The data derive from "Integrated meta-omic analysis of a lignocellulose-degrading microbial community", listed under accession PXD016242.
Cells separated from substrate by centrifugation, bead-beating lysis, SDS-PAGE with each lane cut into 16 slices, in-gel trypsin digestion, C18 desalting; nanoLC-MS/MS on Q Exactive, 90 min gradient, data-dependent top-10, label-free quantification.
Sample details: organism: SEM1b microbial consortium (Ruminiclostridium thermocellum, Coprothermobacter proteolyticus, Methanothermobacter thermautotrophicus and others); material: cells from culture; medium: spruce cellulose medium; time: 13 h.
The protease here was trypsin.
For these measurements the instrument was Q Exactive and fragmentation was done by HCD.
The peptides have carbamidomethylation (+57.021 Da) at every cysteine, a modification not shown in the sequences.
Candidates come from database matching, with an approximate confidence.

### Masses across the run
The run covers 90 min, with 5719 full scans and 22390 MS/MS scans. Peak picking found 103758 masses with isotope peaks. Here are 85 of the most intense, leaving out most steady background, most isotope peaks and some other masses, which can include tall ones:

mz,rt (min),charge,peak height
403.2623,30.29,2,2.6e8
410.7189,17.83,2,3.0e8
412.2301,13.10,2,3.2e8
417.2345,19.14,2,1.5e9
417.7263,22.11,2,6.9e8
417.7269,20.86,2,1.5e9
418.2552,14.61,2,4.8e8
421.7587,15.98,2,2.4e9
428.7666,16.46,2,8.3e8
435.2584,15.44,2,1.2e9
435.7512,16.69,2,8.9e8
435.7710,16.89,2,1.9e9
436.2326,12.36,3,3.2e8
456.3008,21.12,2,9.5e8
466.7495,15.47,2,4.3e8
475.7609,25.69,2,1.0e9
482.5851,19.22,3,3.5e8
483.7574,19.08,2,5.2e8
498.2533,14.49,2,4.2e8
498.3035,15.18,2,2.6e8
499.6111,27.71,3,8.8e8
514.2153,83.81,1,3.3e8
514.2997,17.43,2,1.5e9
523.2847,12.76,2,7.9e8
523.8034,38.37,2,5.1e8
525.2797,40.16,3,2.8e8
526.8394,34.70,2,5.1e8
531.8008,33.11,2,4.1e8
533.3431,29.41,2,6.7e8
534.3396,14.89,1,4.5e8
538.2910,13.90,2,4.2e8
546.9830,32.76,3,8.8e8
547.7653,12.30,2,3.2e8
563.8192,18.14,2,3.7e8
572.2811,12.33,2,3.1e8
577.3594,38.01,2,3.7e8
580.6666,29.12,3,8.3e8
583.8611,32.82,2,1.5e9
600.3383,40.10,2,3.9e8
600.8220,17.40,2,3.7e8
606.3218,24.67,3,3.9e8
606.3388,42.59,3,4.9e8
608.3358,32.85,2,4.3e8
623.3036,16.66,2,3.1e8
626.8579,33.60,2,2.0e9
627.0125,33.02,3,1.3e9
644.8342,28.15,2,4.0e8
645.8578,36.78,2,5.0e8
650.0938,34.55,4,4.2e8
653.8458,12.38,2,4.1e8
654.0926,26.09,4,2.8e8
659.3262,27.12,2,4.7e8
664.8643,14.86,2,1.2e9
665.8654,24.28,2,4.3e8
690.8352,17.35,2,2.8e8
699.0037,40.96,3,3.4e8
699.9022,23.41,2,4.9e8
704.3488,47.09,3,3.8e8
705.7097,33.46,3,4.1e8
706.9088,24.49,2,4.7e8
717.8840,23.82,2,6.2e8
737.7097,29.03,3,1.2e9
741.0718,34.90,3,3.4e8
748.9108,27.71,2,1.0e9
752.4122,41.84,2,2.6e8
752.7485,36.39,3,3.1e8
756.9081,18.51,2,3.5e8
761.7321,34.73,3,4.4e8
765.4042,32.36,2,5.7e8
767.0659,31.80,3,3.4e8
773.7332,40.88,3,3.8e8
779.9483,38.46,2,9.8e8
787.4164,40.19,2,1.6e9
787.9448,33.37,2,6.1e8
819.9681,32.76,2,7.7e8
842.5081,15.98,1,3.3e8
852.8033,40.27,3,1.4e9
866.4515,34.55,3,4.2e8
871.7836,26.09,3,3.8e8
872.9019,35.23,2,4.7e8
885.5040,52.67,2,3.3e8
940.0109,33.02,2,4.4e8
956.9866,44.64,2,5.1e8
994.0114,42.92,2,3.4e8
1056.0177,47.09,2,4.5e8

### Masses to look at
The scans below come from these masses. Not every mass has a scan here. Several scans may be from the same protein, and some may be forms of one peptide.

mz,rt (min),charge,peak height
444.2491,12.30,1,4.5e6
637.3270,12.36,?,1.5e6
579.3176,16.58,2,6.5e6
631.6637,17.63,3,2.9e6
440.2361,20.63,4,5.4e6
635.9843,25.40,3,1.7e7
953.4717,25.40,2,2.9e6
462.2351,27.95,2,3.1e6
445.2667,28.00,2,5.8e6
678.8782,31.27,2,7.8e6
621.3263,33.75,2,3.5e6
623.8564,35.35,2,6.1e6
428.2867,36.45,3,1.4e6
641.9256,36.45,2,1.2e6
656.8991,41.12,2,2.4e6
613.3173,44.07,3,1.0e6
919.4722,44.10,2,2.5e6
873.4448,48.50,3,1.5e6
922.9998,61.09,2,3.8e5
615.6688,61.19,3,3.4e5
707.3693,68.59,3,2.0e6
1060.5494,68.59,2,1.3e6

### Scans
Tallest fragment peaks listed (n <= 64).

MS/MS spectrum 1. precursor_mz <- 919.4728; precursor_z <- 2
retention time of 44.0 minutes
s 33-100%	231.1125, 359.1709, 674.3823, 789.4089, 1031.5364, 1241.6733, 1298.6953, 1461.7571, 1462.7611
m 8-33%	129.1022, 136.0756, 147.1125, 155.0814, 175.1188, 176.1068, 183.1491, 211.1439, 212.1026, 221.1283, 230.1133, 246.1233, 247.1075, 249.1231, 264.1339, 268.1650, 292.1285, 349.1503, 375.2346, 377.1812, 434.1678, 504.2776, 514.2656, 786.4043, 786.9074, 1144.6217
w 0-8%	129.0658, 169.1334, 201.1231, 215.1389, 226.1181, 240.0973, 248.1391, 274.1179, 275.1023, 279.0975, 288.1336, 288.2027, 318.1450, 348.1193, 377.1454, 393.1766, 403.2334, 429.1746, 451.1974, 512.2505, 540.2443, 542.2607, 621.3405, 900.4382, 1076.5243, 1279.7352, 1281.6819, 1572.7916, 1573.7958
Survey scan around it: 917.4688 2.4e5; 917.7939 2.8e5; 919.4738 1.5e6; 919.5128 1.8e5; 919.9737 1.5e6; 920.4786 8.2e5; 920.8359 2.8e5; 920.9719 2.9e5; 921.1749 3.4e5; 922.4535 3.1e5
Call: FTQYGPLLEDGIESLR
Certainty: firm, 99%
Runners-up: -
Explained peaks:
| m/z | ion |
|---|---|
| 136.0756 | imm. Y |
| 155.0814 | int GP |
| 175.1188 | y1 |
| 183.1491 | int PL-CO |
| 201.1231 | int SL |
| 211.1439 | int PL |
| 212.1026 | int TQ-H2O |
| 221.1283 | a2 |
| 230.1133 | int TQ |
| 231.1125 | b2-H2O |
| 249.1231 | b2 |
| 264.1339 | int QY-CO |
| 268.1650 | int GPL |
| 288.2027 | y2 |
| 292.1285 | int QY |
| 318.1450 | int YGP |
| 349.1503 | int QYG |
| 359.1709 | b3-H2O |
| 375.2346 | y3 |
| 377.1812 | b3 |
| 393.1766 | int TQY |
| 504.2776 | y4 |
| 512.2505 | a4 |
| 540.2443 | b4 |
| 621.3405 | y11 2+ |
| 674.3823 | y6 |
| 786.4043 | y14-H2O 2+ |
| 786.9074 | y14-H2O 2+ 13C |
| 789.4089 | y7 |
| 900.4382 | y8-H2O |
| 1031.5364 | y9 |
| 1144.6217 | y10 |
| 1241.6733 | y11 |
| 1298.6953 | y12 |
| 1461.7571 | y13 |
| 1462.7611 | y13 13C |
| 1572.7916 | y14-NH3 |
| 1573.7958 | y14-NH3 13C |

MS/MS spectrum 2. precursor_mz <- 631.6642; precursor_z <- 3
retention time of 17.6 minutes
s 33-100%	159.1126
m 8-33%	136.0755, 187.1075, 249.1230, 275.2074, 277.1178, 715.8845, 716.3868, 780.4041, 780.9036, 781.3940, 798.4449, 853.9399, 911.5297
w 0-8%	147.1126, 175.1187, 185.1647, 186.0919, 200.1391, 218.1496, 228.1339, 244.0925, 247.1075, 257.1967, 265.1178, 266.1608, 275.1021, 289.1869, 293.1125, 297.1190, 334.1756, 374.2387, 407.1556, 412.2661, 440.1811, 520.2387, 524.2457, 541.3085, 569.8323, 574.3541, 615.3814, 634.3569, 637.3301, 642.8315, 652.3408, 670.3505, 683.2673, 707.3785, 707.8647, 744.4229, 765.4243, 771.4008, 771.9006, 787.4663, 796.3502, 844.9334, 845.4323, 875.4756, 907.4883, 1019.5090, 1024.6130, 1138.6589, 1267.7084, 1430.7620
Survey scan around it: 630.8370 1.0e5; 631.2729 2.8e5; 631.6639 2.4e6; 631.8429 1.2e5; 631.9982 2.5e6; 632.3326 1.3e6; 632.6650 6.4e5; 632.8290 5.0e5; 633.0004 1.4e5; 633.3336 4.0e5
Call: SVFEYENILKEEHKK
Certainty: firm, 99%
Runners-up: -
Explained peaks:
| m/z | ion |
|---|---|
| 136.0755 | imm. Y |
| 147.1126 | y1 |
| 159.1126 | a2 |
| 187.1075 | b2 |
| 200.1391 | int NI-CO |
| 228.1339 | int NI |
| 244.0925 | int EN |
| 249.1230 | int FE-CO |
| 257.1967 | y2-H2O |
| 265.1178 | int EY-CO |
| 266.1608 | int HK |
| 275.1021 | int EY-H2O |
| 275.2074 | y2 |
| 277.1178 | int FE |
| 293.1125 | int EY |
| 334.1756 | b3 |
| 407.1556 | int YEN |
| 412.2661 | y3 |
| 440.1811 | int FEY |
| 520.2387 | int YENI |
| 524.2457 | int KEEH |
| 541.3085 | y4 |
| 569.8323 | y9 2+ |
| 634.3569 | y10 2+ |
| 652.3408 | y5-H2O |
| 670.3505 | y5 |
| 715.8845 | y11 2+ |
| 716.3868 | y11 2+ 13C |
| 771.4008 | y12-H2O 2+ |
| 771.9006 | y12-H2O 2+ 13C |
| 780.4041 | y12 2+ |
| 780.9036 | y12 2+ 13C |
| 798.4449 | y6 |
| 844.9334 | y13-H2O 2+ |
| 845.4323 | y13-NH3 2+ |
| 853.9399 | y13 2+ |
| 911.5297 | y7 |
| 1024.6130 | y8 |
| 1138.6589 | y9 |
| 1267.7084 | y10 |
| 1430.7620 | y11 |

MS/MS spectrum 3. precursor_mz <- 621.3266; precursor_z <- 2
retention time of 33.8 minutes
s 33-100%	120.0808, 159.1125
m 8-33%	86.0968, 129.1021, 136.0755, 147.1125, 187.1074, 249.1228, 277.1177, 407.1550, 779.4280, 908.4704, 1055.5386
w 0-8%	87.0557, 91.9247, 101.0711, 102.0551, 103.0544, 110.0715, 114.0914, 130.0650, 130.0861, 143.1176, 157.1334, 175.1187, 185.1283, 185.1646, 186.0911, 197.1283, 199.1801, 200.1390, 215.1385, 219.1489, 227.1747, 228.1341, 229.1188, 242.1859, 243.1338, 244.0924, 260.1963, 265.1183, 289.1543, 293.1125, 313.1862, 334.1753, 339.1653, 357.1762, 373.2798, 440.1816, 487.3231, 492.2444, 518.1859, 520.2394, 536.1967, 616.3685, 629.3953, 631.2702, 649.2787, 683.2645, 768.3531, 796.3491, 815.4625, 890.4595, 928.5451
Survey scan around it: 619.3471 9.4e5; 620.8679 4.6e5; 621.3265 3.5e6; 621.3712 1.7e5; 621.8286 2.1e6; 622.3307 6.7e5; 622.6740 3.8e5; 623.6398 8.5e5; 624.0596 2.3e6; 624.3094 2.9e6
Relative to scan 2, this peptide measures about 651.33 Da lighter. Shared peaks include scan 2's b2, b3 and y1. Moved by the same mass: that scan's y7 to 260.1963 (y2 here), y8 to 373.2798 (y3 here), y9 to 487.3231 (y4 here), y10 to 616.3685 (y5 here), y11 to 779.4280 (y6 here).
Call: SVFEYENILK
Certainty: firm, 99%
Runners-up: -
Explained peaks:
| m/z | ion |
|---|---|
| 86.0968 | imm. L/I |
| 87.0557 | imm. N |
| 102.0551 | imm. E |
| 120.0808 | imm. F |
| 129.1021 | y1-H2O |
| 130.0861 | y1-NH3 |
| 136.0755 | imm. Y |
| 147.1125 | y1 |
| 159.1125 | a2 |
| 187.1074 | b2 |
| 199.1801 | int IL-CO |
| 200.1390 | int NI-CO |
| 227.1747 | int IL |
| 228.1341 | int NI |
| 242.1859 | y2-H2O |
| 244.0924 | int EN |
| 249.1228 | int FE-CO |
| 260.1963 | y2 |
| 265.1183 | int EY-CO |
| 277.1177 | int FE |
| 293.1125 | int EY |
| 334.1753 | b3 |
| 339.1653 | int ENI-H2O |
| 357.1762 | int ENI |
| 373.2798 | y3 |
| 407.1550 | int YEN |
| 440.1816 | int FEY |
| 487.3231 | y4 |
| 520.2394 | int YENI |
| 536.1967 | int EYEN |
| 616.3685 | y5 |
| 779.4280 | y6 |
| 890.4595 | y7-H2O |
| 908.4704 | y7 |
| 1055.5386 | y8 |

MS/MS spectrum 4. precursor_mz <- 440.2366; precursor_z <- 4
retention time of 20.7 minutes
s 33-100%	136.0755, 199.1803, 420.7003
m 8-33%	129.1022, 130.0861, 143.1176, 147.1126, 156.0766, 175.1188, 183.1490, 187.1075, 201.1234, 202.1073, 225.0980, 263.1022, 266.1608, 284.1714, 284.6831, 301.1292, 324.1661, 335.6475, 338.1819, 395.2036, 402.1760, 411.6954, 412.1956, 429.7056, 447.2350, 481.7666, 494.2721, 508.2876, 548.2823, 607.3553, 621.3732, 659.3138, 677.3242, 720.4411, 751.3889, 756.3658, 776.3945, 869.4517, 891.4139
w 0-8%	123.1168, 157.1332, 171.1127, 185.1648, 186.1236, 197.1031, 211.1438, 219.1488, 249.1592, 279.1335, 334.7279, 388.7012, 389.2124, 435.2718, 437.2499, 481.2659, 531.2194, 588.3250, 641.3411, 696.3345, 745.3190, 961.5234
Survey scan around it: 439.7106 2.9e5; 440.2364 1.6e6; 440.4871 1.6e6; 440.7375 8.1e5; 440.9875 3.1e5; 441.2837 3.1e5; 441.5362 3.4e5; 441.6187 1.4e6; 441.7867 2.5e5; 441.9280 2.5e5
Call: unidentified

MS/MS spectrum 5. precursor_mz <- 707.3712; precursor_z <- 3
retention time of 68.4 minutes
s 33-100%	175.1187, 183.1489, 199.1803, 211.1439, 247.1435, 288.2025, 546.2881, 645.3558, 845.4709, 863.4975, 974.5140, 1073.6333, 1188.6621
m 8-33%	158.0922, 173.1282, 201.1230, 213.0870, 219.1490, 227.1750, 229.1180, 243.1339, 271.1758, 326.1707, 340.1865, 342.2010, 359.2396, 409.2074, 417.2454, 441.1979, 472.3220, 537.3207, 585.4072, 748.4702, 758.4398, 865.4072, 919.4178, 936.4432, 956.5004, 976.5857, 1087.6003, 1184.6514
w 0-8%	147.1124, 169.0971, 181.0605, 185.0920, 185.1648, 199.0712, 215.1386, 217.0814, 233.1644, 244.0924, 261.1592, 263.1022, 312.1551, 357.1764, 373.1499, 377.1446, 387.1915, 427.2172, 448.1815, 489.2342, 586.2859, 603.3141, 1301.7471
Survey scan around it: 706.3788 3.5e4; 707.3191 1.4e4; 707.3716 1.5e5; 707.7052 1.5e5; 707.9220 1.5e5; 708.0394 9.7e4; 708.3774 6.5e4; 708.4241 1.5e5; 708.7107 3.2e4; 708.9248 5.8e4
Call: VFIENFDAPLESLVEELR
Certainty: firm, 99%
Runners-up: -
Explained peaks:
| m/z | ion |
|---|---|
| 158.0922 | y1-NH3 |
| 169.0971 | int AP |
| 173.1282 | int SL-CO |
| 175.1187 | y1 |
| 183.1489 | int PL-CO |
| 199.0712 | int ES-H2O |
| 201.1230 | int SL |
| 211.1439 | int PL |
| 215.1386 | int IE-CO |
| 217.0814 | int ES |
| 219.1490 | a2 |
| 229.1180 | int VE |
| 233.1644 | int FI-CO |
| 243.1339 | int IE |
| 244.0924 | int EN |
| 247.1435 | b2 |
| 261.1592 | int FI |
| 263.1022 | int FD |
| 271.1758 | y2-NH3 |
| 288.2025 | y2 |
| 340.1865 | int PLE |
| 357.1764 | int IEN |
| 377.1446 | int NFD |
| 417.2454 | y3 |
| 427.2172 | int PLES |
| 448.1815 | int NFDA |
| 546.2881 | y4 |
| 586.2859 | b5-NH3 |
| 603.3141 | b5 |
| 645.3558 | y5 |
| 758.4398 | y6 |
| 845.4709 | y7 |
| 865.4072 | b7 |
| 919.4178 | b8-NH3 |
| 936.4432 | b8 |
| 956.5004 | y8-H2O |
| 974.5140 | y8 |
| 1087.6003 | y9 |
| 1184.6514 | y10 |
Further peaks fit a co-eluting peptide: ILDPIDYILALR/2 at m/z 707.92, with b2 227.1750, b3 342.2010, y3 359.2396, y4 472.3220, y5 585.4072, y6 748.4702, y7 863.4975, y8 976.5857, y9 1073.6333, y10 1188.6621, y11 1301.7471

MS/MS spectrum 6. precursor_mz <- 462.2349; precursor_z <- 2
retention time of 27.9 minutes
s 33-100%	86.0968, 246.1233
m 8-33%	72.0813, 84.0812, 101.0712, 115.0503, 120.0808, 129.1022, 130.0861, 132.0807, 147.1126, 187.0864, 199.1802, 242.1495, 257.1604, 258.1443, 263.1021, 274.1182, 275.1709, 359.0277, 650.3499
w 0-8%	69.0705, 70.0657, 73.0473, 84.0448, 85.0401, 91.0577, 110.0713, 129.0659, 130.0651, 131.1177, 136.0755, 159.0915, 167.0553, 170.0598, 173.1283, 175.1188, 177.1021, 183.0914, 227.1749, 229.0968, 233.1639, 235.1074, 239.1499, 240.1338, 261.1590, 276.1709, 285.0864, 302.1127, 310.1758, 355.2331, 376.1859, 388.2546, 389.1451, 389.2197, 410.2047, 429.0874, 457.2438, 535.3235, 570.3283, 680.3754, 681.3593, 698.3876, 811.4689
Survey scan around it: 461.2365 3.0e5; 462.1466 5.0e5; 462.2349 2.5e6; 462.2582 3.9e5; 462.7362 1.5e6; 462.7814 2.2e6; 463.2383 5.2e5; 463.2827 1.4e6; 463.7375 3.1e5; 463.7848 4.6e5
Call: SWDFLQK
Certainty: firm, 99%
Runners-up: -
Explained peaks:
| m/z | ion |
|---|---|
| 84.0448 | imm. Q-NH3 |
| 84.0812 | imm. K-NH3 |
| 86.0968 | imm. L/I |
| 101.0712 | imm. Q |
| 120.0808 | imm. F |
| 129.1022 | y1-H2O |
| 130.0861 | y1-NH3 |
| 147.1126 | y1 |
| 159.0915 | imm. W |
| 233.1639 | int FL-CO |
| 235.1074 | int DF-CO |
| 242.1495 | int LQ |
| 246.1233 | a2 |
| 257.1604 | y2-H2O |
| 258.1443 | y2-NH3 |
| 261.1590 | int FL |
| 263.1021 | int DF |
| 274.1182 | b2 |
| 275.1709 | y2 |
| 302.1127 | int WD |
| 376.1859 | int DFL |
| 388.2546 | y3 |
| 389.1451 | b3 |
| 389.2197 | int FLQ |
| 410.2047 | y6-NH3 2+ |
| 535.3235 | y4 |
| 650.3499 | y5 |

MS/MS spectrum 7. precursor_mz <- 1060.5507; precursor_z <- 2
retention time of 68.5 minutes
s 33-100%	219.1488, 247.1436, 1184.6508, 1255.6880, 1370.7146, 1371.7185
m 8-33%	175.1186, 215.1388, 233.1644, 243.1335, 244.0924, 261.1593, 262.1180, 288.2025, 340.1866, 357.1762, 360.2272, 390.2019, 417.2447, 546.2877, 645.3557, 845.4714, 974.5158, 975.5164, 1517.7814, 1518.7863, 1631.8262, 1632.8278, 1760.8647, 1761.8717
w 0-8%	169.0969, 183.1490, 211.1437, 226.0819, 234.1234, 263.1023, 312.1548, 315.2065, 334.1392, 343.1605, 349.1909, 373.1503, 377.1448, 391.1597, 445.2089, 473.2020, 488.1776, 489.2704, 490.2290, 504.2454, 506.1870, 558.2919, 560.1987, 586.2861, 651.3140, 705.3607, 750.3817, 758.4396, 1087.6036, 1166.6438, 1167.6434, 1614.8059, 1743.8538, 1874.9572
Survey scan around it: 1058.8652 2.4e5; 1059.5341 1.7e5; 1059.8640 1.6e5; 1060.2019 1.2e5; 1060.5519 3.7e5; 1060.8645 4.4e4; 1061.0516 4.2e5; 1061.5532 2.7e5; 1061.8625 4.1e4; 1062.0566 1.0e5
The same neutral mass as scan 5, at another charge and at about the same time. Recurring here: that scan's y3, y4, y5, y6, y7, y8, y9 and y10.
Call: VFIENFDAPLESLVEELR
Certainty: firm, 99%
Runners-up: -
Explained peaks:
| m/z | ion |
|---|---|
| 169.0969 | int AP |
| 175.1186 | y1 |
| 183.1490 | int PL-CO |
| 211.1437 | int PL |
| 215.1388 | int IE-CO |
| 219.1488 | a2 |
| 226.0819 | int EN-H2O |
| 233.1644 | int FI-CO |
| 234.1234 | int NF-CO |
| 243.1335 | int IE |
| 244.0924 | int EN |
| 247.1436 | b2 |
| 261.1593 | int FI |
| 262.1180 | int NF |
| 263.1023 | int FD |
| 288.2025 | y2 |
| 334.1392 | int FDA |
| 340.1866 | int PLE |
| 357.1762 | int IEN |
| 360.2272 | b3 |
| 373.1503 | int ENF-H2O |
| 377.1448 | int NFD |
| 390.2019 | int FIE |
| 391.1597 | int ENF |
| 417.2447 | y3 |
| 489.2704 | b4 |
| 504.2454 | int FIEN |
| 506.1870 | int ENFD |
| 546.2877 | y4 |
| 586.2861 | b5-NH3 |
| 645.3557 | y5 |
| 750.3817 | b6 |
| 758.4396 | y6 |
| 845.4714 | y7 |
| 974.5158 | y8 |
| 975.5164 | y8 13C |
| 1087.6036 | y9 |
| 1166.6438 | y10-H2O |
| 1167.6434 | y10-H2O 13C |
| 1184.6508 | y10 |
| 1255.6880 | y11 |
| 1370.7146 | y12 |
| 1371.7185 | y12 13C |
| 1517.7814 | y13 |
| 1518.7863 | y13 13C |
| 1614.8059 | y14-NH3 |
| 1631.8262 | y14 |
| 1632.8278 | y14 13C |
| 1743.8538 | y15-NH3 |
| 1760.8647 | y15 |
| 1761.8717 | y15 13C |

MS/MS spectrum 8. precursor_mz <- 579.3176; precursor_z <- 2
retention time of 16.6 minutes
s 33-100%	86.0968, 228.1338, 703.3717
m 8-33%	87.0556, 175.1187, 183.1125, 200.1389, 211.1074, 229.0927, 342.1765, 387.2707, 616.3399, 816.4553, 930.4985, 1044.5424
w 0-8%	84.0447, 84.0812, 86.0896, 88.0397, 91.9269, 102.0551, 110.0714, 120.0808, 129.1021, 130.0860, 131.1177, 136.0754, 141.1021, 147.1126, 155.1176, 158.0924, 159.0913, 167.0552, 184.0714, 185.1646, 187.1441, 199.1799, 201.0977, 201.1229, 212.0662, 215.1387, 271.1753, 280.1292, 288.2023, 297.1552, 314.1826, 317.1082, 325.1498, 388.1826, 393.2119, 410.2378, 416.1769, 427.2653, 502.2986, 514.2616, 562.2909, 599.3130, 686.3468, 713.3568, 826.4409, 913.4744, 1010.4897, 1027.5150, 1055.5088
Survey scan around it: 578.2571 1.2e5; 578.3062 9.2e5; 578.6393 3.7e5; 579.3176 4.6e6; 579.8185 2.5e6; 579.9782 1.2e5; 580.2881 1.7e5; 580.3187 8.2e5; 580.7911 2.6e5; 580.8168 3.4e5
Call: INNISNDVIR
Certainty: firm, 99%
Runners-up: -
Explained peaks:
| m/z | ion |
|---|---|
| 86.0968 | imm. L/I |
| 87.0556 | imm. N |
| 88.0397 | imm. D |
| 158.0924 | y1-NH3 |
| 175.1187 | y1 |
| 183.1125 | int IS-H2O |
| 200.1389 | a2 |
| 201.0977 | int NN-CO |
| 201.1229 | int IS |
| 211.1074 | b2-NH3 |
| 228.1338 | b2 |
| 229.0927 | int NN |
| 271.1753 | y2-NH3 |
| 288.2023 | y2 |
| 314.1826 | a3 |
| 317.1082 | int SND |
| 325.1498 | b3-NH3 |
| 342.1765 | b3 |
| 387.2707 | y3 |
| 416.1769 | int SNDV |
| 502.2986 | y4 |
| 514.2616 | y9-NH3 2+ |
| 599.3130 | y5-NH3 |
| 616.3399 | y5 |
| 686.3468 | y6-NH3 |
| 703.3717 | y6 |
| 816.4553 | y7 |
| 913.4744 | y8-NH3 |
| 930.4985 | y8 |
| 1027.5150 | y9-NH3 |
| 1044.5424 | y9 |

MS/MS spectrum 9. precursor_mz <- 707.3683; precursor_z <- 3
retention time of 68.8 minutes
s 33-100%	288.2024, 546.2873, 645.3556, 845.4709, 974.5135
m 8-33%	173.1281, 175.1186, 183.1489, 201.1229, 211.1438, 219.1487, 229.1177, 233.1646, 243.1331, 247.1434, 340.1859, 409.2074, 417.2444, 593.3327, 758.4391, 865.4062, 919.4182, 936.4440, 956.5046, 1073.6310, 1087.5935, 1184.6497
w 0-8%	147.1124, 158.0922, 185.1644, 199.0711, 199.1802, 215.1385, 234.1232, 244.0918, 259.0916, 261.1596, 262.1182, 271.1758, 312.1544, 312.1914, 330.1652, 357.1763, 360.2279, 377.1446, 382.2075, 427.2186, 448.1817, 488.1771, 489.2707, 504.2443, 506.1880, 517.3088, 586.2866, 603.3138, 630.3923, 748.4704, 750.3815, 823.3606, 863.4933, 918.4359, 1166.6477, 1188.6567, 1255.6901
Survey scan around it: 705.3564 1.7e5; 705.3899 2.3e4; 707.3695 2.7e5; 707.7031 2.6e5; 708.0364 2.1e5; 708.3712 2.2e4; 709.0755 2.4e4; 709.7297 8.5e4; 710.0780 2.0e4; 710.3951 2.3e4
Same neutral mass as scan 7, in a different charge state and at about the same time. The peaks in common include that scan's y4, y5, y6, y7, y8, y9, y10 and y11.
Call: VFIENFDAPLESLVEELR
Certainty: firm, 99%
Runners-up: -
Explained peaks:
| m/z | ion |
|---|---|
| 158.0922 | y1-NH3 |
| 173.1281 | int SL-CO |
| 175.1186 | y1 |
| 183.1489 | int PL-CO |
| 201.1229 | int SL |
| 211.1438 | int PL |
| 215.1385 | int IE-CO |
| 219.1487 | a2 |
| 229.1177 | int VE |
| 233.1646 | int FI-CO |
| 234.1232 | int NF-CO |
| 243.1331 | int IE |
| 244.0918 | int EN |
| 247.1434 | b2 |
| 259.0916 | int EE |
| 261.1596 | int FI |
| 262.1182 | int NF |
| 271.1758 | y2-NH3 |
| 288.2024 | y2 |
| 312.1544 | int LES-H2O |
| 330.1652 | int LES |
| 340.1859 | int PLE |
| 357.1763 | int IEN |
| 360.2279 | b3 |
| 377.1446 | int NFD |
| 417.2444 | y3 |
| 427.2186 | int PLES |
| 448.1817 | int NFDA |
| 489.2707 | b4 |
| 504.2443 | int FIEN |
| 506.1880 | int ENFD |
| 546.2873 | y4 |
| 586.2866 | b5-NH3 |
| 603.3138 | b5 |
| 645.3556 | y5 |
| 750.3815 | b6 |
| 758.4391 | y6 |
| 845.4709 | y7 |
| 865.4062 | b7 |
| 918.4359 | b8-H2O |
| 919.4182 | b8-NH3 |
| 936.4440 | b8 |
| 956.5046 | y8-H2O |
| 974.5135 | y8 |
| 1087.5935 | y9 |
| 1166.6477 | y10-H2O |
| 1184.6497 | y10 |
| 1255.6901 | y11 |
Further peaks fit a co-eluting peptide: ILDPIDYILALR/2 at m/z 707.92, with y6 748.4704, y7 863.4933, y9 1073.6310, y10 1188.6567

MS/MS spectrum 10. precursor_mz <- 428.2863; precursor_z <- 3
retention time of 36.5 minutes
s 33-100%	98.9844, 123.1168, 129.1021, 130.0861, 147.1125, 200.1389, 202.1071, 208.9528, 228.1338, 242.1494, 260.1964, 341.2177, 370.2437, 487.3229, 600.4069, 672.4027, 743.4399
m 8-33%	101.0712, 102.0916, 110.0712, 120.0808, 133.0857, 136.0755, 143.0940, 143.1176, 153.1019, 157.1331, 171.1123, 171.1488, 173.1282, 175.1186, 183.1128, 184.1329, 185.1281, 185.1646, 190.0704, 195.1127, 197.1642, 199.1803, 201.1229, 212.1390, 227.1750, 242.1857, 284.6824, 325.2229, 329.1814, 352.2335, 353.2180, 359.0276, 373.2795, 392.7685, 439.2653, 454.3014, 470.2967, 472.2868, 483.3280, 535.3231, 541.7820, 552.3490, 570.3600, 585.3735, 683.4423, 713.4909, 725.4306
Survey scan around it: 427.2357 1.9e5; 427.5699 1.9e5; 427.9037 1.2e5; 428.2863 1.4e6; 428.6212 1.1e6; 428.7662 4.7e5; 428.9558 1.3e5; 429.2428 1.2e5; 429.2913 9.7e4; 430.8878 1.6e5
Call: KIQLSLLNLIK
Certainty: firm, 99%
Runners-up: -
Explained peaks:
| m/z | ion |
|---|---|
| 101.0712 | imm. Q |
| 129.1021 | y1-H2O |
| 130.0861 | y1-NH3 |
| 147.1125 | y1 |
| 242.1857 | b2 |
| 260.1964 | y2 |
| 329.1814 | int QLS |
| 341.2177 | int LLN |
| 352.2335 | b3-H2O |
| 353.2180 | b3-NH3 |
| 370.2437 | b3 |
| 373.2795 | y3 |
| 454.3014 | int LLNL |
| 470.2967 | y4-NH3 |
| 483.3280 | b4 |
| 487.3229 | y4 |
| 552.3490 | b5-H2O |
| 570.3600 | b5 |
| 600.4069 | y5 |
| 683.4423 | b6 |
| 713.4909 | y6 |

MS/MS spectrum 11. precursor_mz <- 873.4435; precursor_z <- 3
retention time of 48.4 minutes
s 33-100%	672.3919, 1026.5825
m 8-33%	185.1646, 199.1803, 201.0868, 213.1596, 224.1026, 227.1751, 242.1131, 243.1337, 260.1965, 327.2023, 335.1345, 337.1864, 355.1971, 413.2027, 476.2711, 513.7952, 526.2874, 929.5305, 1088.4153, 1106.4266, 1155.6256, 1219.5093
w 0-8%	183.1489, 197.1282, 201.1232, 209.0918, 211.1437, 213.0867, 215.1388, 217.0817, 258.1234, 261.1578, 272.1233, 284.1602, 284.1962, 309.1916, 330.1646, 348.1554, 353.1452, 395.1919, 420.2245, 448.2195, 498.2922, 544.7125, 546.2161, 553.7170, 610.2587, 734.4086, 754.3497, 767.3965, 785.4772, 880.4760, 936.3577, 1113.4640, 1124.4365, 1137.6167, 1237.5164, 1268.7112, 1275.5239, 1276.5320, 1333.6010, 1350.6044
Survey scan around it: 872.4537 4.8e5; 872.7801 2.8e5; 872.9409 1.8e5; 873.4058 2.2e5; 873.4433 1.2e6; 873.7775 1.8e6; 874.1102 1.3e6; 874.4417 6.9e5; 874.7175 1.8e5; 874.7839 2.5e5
Call: AEFSEQDETSLLIEPGSIPVSELK
Certainty: firm, 99%
Runners-up: -
Explained peaks:
| m/z | ion |
|---|---|
| 183.1489 | int IP-CO |
| 197.1282 | int PV |
| 199.1803 | int LL-CO |
| 201.0868 | b2 |
| 201.1232 | int SL |
| 211.1437 | int IP |
| 215.1388 | int IE-CO |
| 217.0817 | int SE |
| 224.1026 | int PGS-H2O |
| 227.1751 | int LL |
| 242.1131 | int PGS |
| 243.1337 | int IE |
| 260.1965 | y2 |
| 284.1602 | int PVS |
| 330.1646 | int SEL |
| 348.1554 | b3 |
| 355.1971 | int PGSI |
| 413.2027 | int PVSE |
| 476.2711 | y4 |
| 513.7952 | y10 2+ |
| 526.2874 | int PVSEL |
| 546.2161 | b5-H2O |
| 672.3919 | y6 |
| 785.4772 | y7 |
| 929.5305 | y9 |
| 936.3577 | b8 |
| 1026.5825 | y10 |
| 1106.4266 | b10-H2O |
| 1124.4365 | b10 |
| 1137.6167 | y11-H2O |
| 1155.6256 | y11 |
| 1219.5093 | b11-H2O |
| 1237.5164 | b11 |
| 1268.7112 | y12 |
| 1350.6044 | b12 |

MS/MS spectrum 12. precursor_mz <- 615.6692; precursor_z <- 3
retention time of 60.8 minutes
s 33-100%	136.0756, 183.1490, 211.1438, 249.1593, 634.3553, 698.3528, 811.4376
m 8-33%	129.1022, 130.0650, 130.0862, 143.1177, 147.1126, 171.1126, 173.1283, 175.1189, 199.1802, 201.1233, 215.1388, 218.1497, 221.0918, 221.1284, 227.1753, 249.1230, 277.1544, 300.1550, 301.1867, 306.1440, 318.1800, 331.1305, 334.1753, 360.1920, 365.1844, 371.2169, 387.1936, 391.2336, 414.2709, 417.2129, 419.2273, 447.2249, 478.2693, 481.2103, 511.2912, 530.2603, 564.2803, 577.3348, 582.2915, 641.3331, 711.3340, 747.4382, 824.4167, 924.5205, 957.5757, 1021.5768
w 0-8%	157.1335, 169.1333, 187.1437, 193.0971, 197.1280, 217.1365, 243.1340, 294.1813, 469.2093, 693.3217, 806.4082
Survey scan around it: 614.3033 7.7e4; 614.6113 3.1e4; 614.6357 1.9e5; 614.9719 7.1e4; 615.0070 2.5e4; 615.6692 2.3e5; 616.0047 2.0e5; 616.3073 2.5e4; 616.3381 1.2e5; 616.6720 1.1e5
Call: YITFGIEPLIGYLM[Oxidation]AK
Certainty: firm, 98%
Runners-up: -
Explained peaks:
| m/z | ion |
|---|---|
| 129.1022 | y1-H2O |
| 130.0862 | y1-NH3 |
| 136.0756 | imm. Y |
| 143.1177 | int GI-CO |
| 147.1126 | y1 |
| 171.1126 | int GI |
| 183.1490 | int PL-CO |
| 187.1437 | int IT-CO |
| 193.0971 | int GY-CO |
| 197.1280 | int IT-H2O |
| 199.1802 | int LI-CO |
| 201.1233 | y2-NH3 |
| 211.1438 | int PL |
| 215.1388 | int IT |
| 218.1497 | y2 |
| 221.0918 | int GY |
| 221.1284 | int TF-CO |
| 227.1753 | int LI |
| 243.1340 | int IE |
| 249.1230 | int TF |
| 249.1593 | a2 |
| 277.1544 | b2 |
| 300.1550 | int GIE |
| 301.1867 | y3-CH4SO |
| 306.1440 | int TFG |
| 318.1800 | int FGI |
| 334.1753 | int IGY |
| 360.1920 | b3-H2O |
| 365.1844 | y3 |
| 414.2709 | y4-CH4SO |
| 419.2273 | int ITFG |
| 447.2249 | int FGIE |
| 478.2693 | y4 |
| 481.2103 | int GYLM[Oxidation] |
| 511.2912 | y9 2+ |
| 564.2803 | b5-H2O |
| 577.3348 | y5-CH4SO |
| 582.2915 | b5 |
| 634.3553 | y6-CH4SO |
| 641.3331 | y5 |
| 698.3528 | y6 |
| 747.4382 | y7-CH4SO |
| 806.4082 | b7-H2O |
| 811.4376 | y7 |
| 824.4167 | b7 |
| 924.5205 | y8 |
| 957.5757 | y9-CH4SO |
| 1021.5768 | y9 |

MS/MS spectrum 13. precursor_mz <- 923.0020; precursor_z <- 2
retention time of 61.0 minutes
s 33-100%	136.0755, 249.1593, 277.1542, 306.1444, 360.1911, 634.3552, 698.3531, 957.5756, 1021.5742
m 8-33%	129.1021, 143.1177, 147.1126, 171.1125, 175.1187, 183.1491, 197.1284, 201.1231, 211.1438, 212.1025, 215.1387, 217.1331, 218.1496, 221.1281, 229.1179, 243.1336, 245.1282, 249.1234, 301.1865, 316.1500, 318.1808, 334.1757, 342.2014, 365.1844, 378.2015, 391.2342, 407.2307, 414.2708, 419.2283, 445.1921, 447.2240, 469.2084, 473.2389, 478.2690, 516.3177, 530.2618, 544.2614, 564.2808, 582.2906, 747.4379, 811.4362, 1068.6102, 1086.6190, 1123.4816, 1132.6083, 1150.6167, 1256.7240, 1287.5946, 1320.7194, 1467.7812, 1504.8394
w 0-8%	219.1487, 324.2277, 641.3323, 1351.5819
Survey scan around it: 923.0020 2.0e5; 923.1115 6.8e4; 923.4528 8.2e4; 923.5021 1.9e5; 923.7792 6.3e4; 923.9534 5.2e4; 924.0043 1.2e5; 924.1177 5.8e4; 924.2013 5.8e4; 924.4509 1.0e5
Same neutral mass as scan 12, in a different charge state and at about the same time. Shared peaks include that scan's y1, y2, y3, y4, y5, y6, y7 and y9.
Call: YITFGIEPLIGYLM[Oxidation]AK
Certainty: firm, 99%
Runners-up: -
Explained peaks:
| m/z | ion |
|---|---|
| 129.1021 | y1-H2O |
| 136.0755 | imm. Y |
| 143.1177 | int GI-CO |
| 147.1126 | y1 |
| 171.1125 | int GI |
| 183.1491 | int PL-CO |
| 197.1284 | int IT-H2O |
| 201.1231 | y2-NH3 |
| 211.1438 | int PL |
| 215.1387 | int IT |
| 218.1496 | y2 |
| 221.1281 | int TF-CO |
| 243.1336 | int IE |
| 249.1234 | int TF |
| 249.1593 | a2 |
| 277.1542 | b2 |
| 301.1865 | y3-CH4SO |
| 306.1444 | int TFG |
| 318.1808 | int FGI |
| 324.2277 | int PLI |
| 334.1757 | int IGY |
| 360.1911 | b3-H2O |
| 365.1844 | y3 |
| 378.2015 | b3 |
| 414.2708 | y4-CH4SO |
| 419.2283 | int ITFG |
| 447.2240 | int FGIE |
| 478.2690 | y4 |
| 564.2808 | b5-H2O |
| 582.2906 | b5 |
| 634.3552 | y6-CH4SO |
| 641.3323 | y5 |
| 698.3531 | y6 |
| 747.4379 | y7-CH4SO |
| 811.4362 | y7 |
| 957.5756 | y9-CH4SO |
| 1021.5742 | y9 |
| 1086.6190 | y10-CH4SO |
| 1132.6083 | y10-H2O |
| 1150.6167 | y10 |
| 1256.7240 | y12-CH4SO |
| 1320.7194 | y12 |
| 1467.7812 | y13 |
| 1504.8394 | y14-CH4SO |

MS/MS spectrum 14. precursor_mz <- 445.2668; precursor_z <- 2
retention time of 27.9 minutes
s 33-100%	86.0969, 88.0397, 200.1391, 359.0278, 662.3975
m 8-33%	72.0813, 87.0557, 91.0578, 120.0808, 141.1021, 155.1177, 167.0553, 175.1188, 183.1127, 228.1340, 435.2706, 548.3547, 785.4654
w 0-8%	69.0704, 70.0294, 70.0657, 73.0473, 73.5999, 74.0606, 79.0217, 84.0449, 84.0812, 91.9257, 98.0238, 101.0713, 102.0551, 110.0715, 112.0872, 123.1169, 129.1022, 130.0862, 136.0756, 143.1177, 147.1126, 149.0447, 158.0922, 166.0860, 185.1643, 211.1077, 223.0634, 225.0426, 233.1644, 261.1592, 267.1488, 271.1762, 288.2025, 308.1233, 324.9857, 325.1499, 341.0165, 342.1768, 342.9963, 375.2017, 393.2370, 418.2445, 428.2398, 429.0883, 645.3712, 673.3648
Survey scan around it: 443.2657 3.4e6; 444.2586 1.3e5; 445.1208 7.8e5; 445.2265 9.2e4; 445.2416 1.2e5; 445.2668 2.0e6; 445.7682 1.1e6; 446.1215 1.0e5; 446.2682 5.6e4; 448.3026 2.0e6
Call: NINIFLR
Certainty: firm, 99%
Runners-up: -
Explained peaks:
| m/z | ion |
|---|---|
| 86.0969 | imm. L/I |
| 87.0557 | a1 |
| 112.0872 | imm. R-NH3 |
| 120.0808 | imm. F |
| 158.0922 | y1-NH3 |
| 175.1188 | y1 |
| 200.1391 | a2 |
| 211.1077 | b2-NH3 |
| 228.1340 | b2 |
| 233.1644 | int IF-CO |
| 261.1592 | int IF |
| 271.1762 | y2-NH3 |
| 288.2025 | y2 |
| 325.1499 | b3-NH3 |
| 342.1768 | b3 |
| 375.2017 | int NIF |
| 418.2445 | y3-NH3 |
| 435.2706 | y3 |
| 548.3547 | y4 |
| 645.3712 | y5-NH3 |
| 662.3975 | y5 |

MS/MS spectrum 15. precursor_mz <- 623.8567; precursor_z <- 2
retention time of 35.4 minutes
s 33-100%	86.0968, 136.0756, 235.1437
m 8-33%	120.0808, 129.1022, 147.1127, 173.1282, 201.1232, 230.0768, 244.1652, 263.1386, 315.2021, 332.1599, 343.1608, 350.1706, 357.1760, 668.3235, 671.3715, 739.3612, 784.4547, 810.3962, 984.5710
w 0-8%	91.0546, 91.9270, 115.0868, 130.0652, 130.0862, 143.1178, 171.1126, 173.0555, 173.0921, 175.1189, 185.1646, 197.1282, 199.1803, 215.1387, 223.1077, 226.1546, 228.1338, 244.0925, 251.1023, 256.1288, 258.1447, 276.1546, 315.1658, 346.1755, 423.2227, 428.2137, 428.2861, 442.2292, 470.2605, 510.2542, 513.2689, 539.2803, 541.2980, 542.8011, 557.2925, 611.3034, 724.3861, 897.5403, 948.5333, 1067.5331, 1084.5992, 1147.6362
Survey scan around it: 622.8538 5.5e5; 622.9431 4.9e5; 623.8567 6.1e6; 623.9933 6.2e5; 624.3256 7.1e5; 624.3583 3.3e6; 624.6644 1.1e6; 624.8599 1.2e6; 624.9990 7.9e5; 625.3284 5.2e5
Call: VYSLLNELAPK
Certainty: firm, 99%
Runners-up: -
Explained peaks:
| m/z | ion |
|---|---|
| 86.0968 | imm. L/I |
| 129.1022 | y1-H2O |
| 130.0862 | y1-NH3 |
| 136.0756 | imm. Y |
| 147.1127 | y1 |
| 173.1282 | int SL-CO |
| 201.1232 | int SL |
| 223.1077 | int YS-CO |
| 226.1546 | y2-H2O |
| 228.1338 | int LN |
| 235.1437 | a2 |
| 244.0925 | int NE |
| 244.1652 | y2 |
| 251.1023 | int YS |
| 263.1386 | b2 |
| 315.2021 | y3 |
| 332.1599 | b3-H2O |
| 350.1706 | b3 |
| 357.1760 | int LNE |
| 428.2137 | int NELA |
| 428.2861 | y4 |
| 470.2605 | int LLNE |
| 671.3715 | y6 |
| 784.4547 | y7 |
| 897.5403 | y8 |
| 984.5710 | y9 |
| 1147.6362 | y10 |

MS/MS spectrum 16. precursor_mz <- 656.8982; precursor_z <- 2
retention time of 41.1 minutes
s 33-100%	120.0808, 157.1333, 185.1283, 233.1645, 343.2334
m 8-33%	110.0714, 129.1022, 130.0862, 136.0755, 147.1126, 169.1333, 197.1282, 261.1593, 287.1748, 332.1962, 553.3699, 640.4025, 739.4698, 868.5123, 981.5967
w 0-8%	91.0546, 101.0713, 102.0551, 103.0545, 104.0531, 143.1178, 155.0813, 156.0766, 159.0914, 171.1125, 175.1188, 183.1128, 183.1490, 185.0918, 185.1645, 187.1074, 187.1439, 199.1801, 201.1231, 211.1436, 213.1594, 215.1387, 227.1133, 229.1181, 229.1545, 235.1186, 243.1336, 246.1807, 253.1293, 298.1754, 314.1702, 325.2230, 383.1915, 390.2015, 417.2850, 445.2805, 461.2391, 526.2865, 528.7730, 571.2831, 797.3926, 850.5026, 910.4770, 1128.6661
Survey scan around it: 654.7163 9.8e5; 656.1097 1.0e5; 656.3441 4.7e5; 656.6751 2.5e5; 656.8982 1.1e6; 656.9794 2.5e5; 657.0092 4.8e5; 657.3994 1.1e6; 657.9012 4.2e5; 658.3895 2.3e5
Call: ALFIEVSPIPVK
Certainty: firm, 99%
Runners-up: -
Explained peaks:
| m/z | ion |
|---|---|
| 102.0551 | imm. E |
| 120.0808 | imm. F |
| 129.1022 | y1-H2O |
| 130.0862 | y1-NH3 |
| 147.1126 | y1 |
| 157.1333 | a2 |
| 169.1333 | int PV-CO |
| 183.1490 | int PI-CO |
| 185.0918 | int SP |
| 185.1283 | b2 |
| 187.1074 | int VS |
| 197.1282 | int PV |
| 201.1231 | int EV-CO |
| 211.1436 | int PI |
| 215.1387 | int IE-CO |
| 229.1181 | int EV |
| 229.1545 | y2-NH3 |
| 233.1645 | int LF-CO |
| 243.1336 | int IE |
| 246.1807 | y2 |
| 261.1593 | int LF |
| 298.1754 | int SPI |
| 325.2230 | y3-H2O |
| 332.1962 | b3 |
| 343.2334 | y3 |
| 390.2015 | int FIE |
| 417.2850 | a4 |
| 445.2805 | b4 |
| 553.3699 | y5 |
| 640.4025 | y6 |
| 739.4698 | y7 |
| 850.5026 | y8-H2O |
| 868.5123 | y8 |
| 981.5967 | y9 |
| 1128.6661 | y10 |

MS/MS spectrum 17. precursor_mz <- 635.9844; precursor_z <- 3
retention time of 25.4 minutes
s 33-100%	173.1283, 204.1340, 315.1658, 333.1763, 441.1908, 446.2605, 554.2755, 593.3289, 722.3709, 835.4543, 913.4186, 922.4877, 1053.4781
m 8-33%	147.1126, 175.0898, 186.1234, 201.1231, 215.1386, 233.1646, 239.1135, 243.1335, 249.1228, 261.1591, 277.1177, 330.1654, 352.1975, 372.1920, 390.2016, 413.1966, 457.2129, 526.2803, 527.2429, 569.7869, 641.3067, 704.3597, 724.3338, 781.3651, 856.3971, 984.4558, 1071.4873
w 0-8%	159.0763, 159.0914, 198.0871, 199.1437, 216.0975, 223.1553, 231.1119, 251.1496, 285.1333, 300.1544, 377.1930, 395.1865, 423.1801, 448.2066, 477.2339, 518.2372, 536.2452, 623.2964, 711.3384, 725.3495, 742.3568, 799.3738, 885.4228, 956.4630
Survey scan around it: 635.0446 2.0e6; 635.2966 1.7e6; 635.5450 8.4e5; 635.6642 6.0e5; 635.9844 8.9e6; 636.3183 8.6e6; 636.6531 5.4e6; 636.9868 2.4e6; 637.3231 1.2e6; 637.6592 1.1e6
Call: SAIPEKSNEDIEGEFLK
Certainty: good, 90%
Runners-up: -
Explained peaks:
| m/z | ion |
|---|---|
| 147.1126 | y1 |
| 159.0763 | b2 |
| 204.1340 | y3 2+ |
| 300.1544 | int IEG |
| 372.1920 | int EFL-H2O |
| 390.2016 | int EFL |
| 527.2429 | b10-H2O 2+ |
| 536.2452 | b10 2+ |
| 593.3289 | y5 |
| 704.3597 | y6-H2O |
| 722.3709 | y6 |
| 835.4543 | y7 |
| 956.4630 | b9 |
| 1053.4781 | b10-H2O |
| 1071.4873 | b10 |

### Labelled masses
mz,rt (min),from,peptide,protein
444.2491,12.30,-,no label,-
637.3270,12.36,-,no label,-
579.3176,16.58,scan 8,INNISNDVIR,H+transporting two-sector ATPase C (AC39) subunit (A3DHN8)
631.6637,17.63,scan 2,SVFEYENILKEEHKK,H+transporting two-sector ATPase C (AC39) subunit (A3DHN8)
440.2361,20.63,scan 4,no label,-
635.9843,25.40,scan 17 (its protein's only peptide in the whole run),SAIPEKSNEDIEGEFLK,Amidohydrolase 3 domain-containing protein (A0A1H2ZF91) (rests on one peptide)
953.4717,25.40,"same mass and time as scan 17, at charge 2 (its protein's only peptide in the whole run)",SAIPEKSNEDIEGEFLK,Amidohydrolase 3 domain-containing protein (A0A1H2ZF91) (rests on one peptide)
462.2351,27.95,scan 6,SWDFLQK,H+transporting two-sector ATPase C (AC39) subunit (A3DHN8)
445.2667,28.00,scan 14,NINIFLR,H+transporting two-sector ATPase C (AC39) subunit (A3DHN8)
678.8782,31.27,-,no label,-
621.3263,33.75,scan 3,SVFEYENILK,H+transporting two-sector ATPase C (AC39) subunit (A3DHN8)
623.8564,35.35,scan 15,VYSLLNELAPK,H+transporting two-sector ATPase C (AC39) subunit (A3DHN8)
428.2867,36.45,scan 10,KIQLSLLNLIK,dapA
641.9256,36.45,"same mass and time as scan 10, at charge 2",KIQLSLLNLIK,dapA
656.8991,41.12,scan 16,ALFIEVSPIPVK,dapA
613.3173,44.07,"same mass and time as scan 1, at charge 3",FTQYGPLLEDGIESLR,H+transporting two-sector ATPase C (AC39) subunit (A3DHN8)
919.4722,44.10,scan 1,FTQYGPLLEDGIESLR,H+transporting two-sector ATPase C (AC39) subunit (A3DHN8)
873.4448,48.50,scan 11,AEFSEQDETSLLIEPGSIPVSELK,H+transporting two-sector ATPase C (AC39) subunit (A3DHN8)
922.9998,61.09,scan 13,YITFGIEPLIGYLM[Oxidation]AK,H+transporting two-sector ATPase C (AC39) subunit (A3DHN8)
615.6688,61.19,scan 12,YITFGIEPLIGYLM[Oxidation]AK,H+transporting two-sector ATPase C (AC39) subunit (A3DHN8)
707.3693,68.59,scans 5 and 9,VFIENFDAPLESLVEELR,H+transporting two-sector ATPase C (AC39) subunit (A3DHN8)
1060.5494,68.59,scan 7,VFIENFDAPLESLVEELR,H+transporting two-sector ATPase C (AC39) subunit (A3DHN8)

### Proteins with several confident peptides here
- Scans 1, 2, 3, 5, 6, 7, 8, 9, 11, 12, 13, 14 and 15: 10 peptides of H+transporting two-sector ATPase C (AC39) subunit (Cthe_2265, A3DHN8, Acetivibrio thermocellus). These scans cover residues 62-87, 109-132, 203-209, 216-222, 234-267, 292-307 and 322-331 of its 339 residues.
- Scans 10 and 16: 2 peptides of 4-hydroxy-tetrahydrodipicolinate synthase (dapA, A3DE17, Acetivibrio thermocellus). These scans cover residues 232-254 of its 292 residues.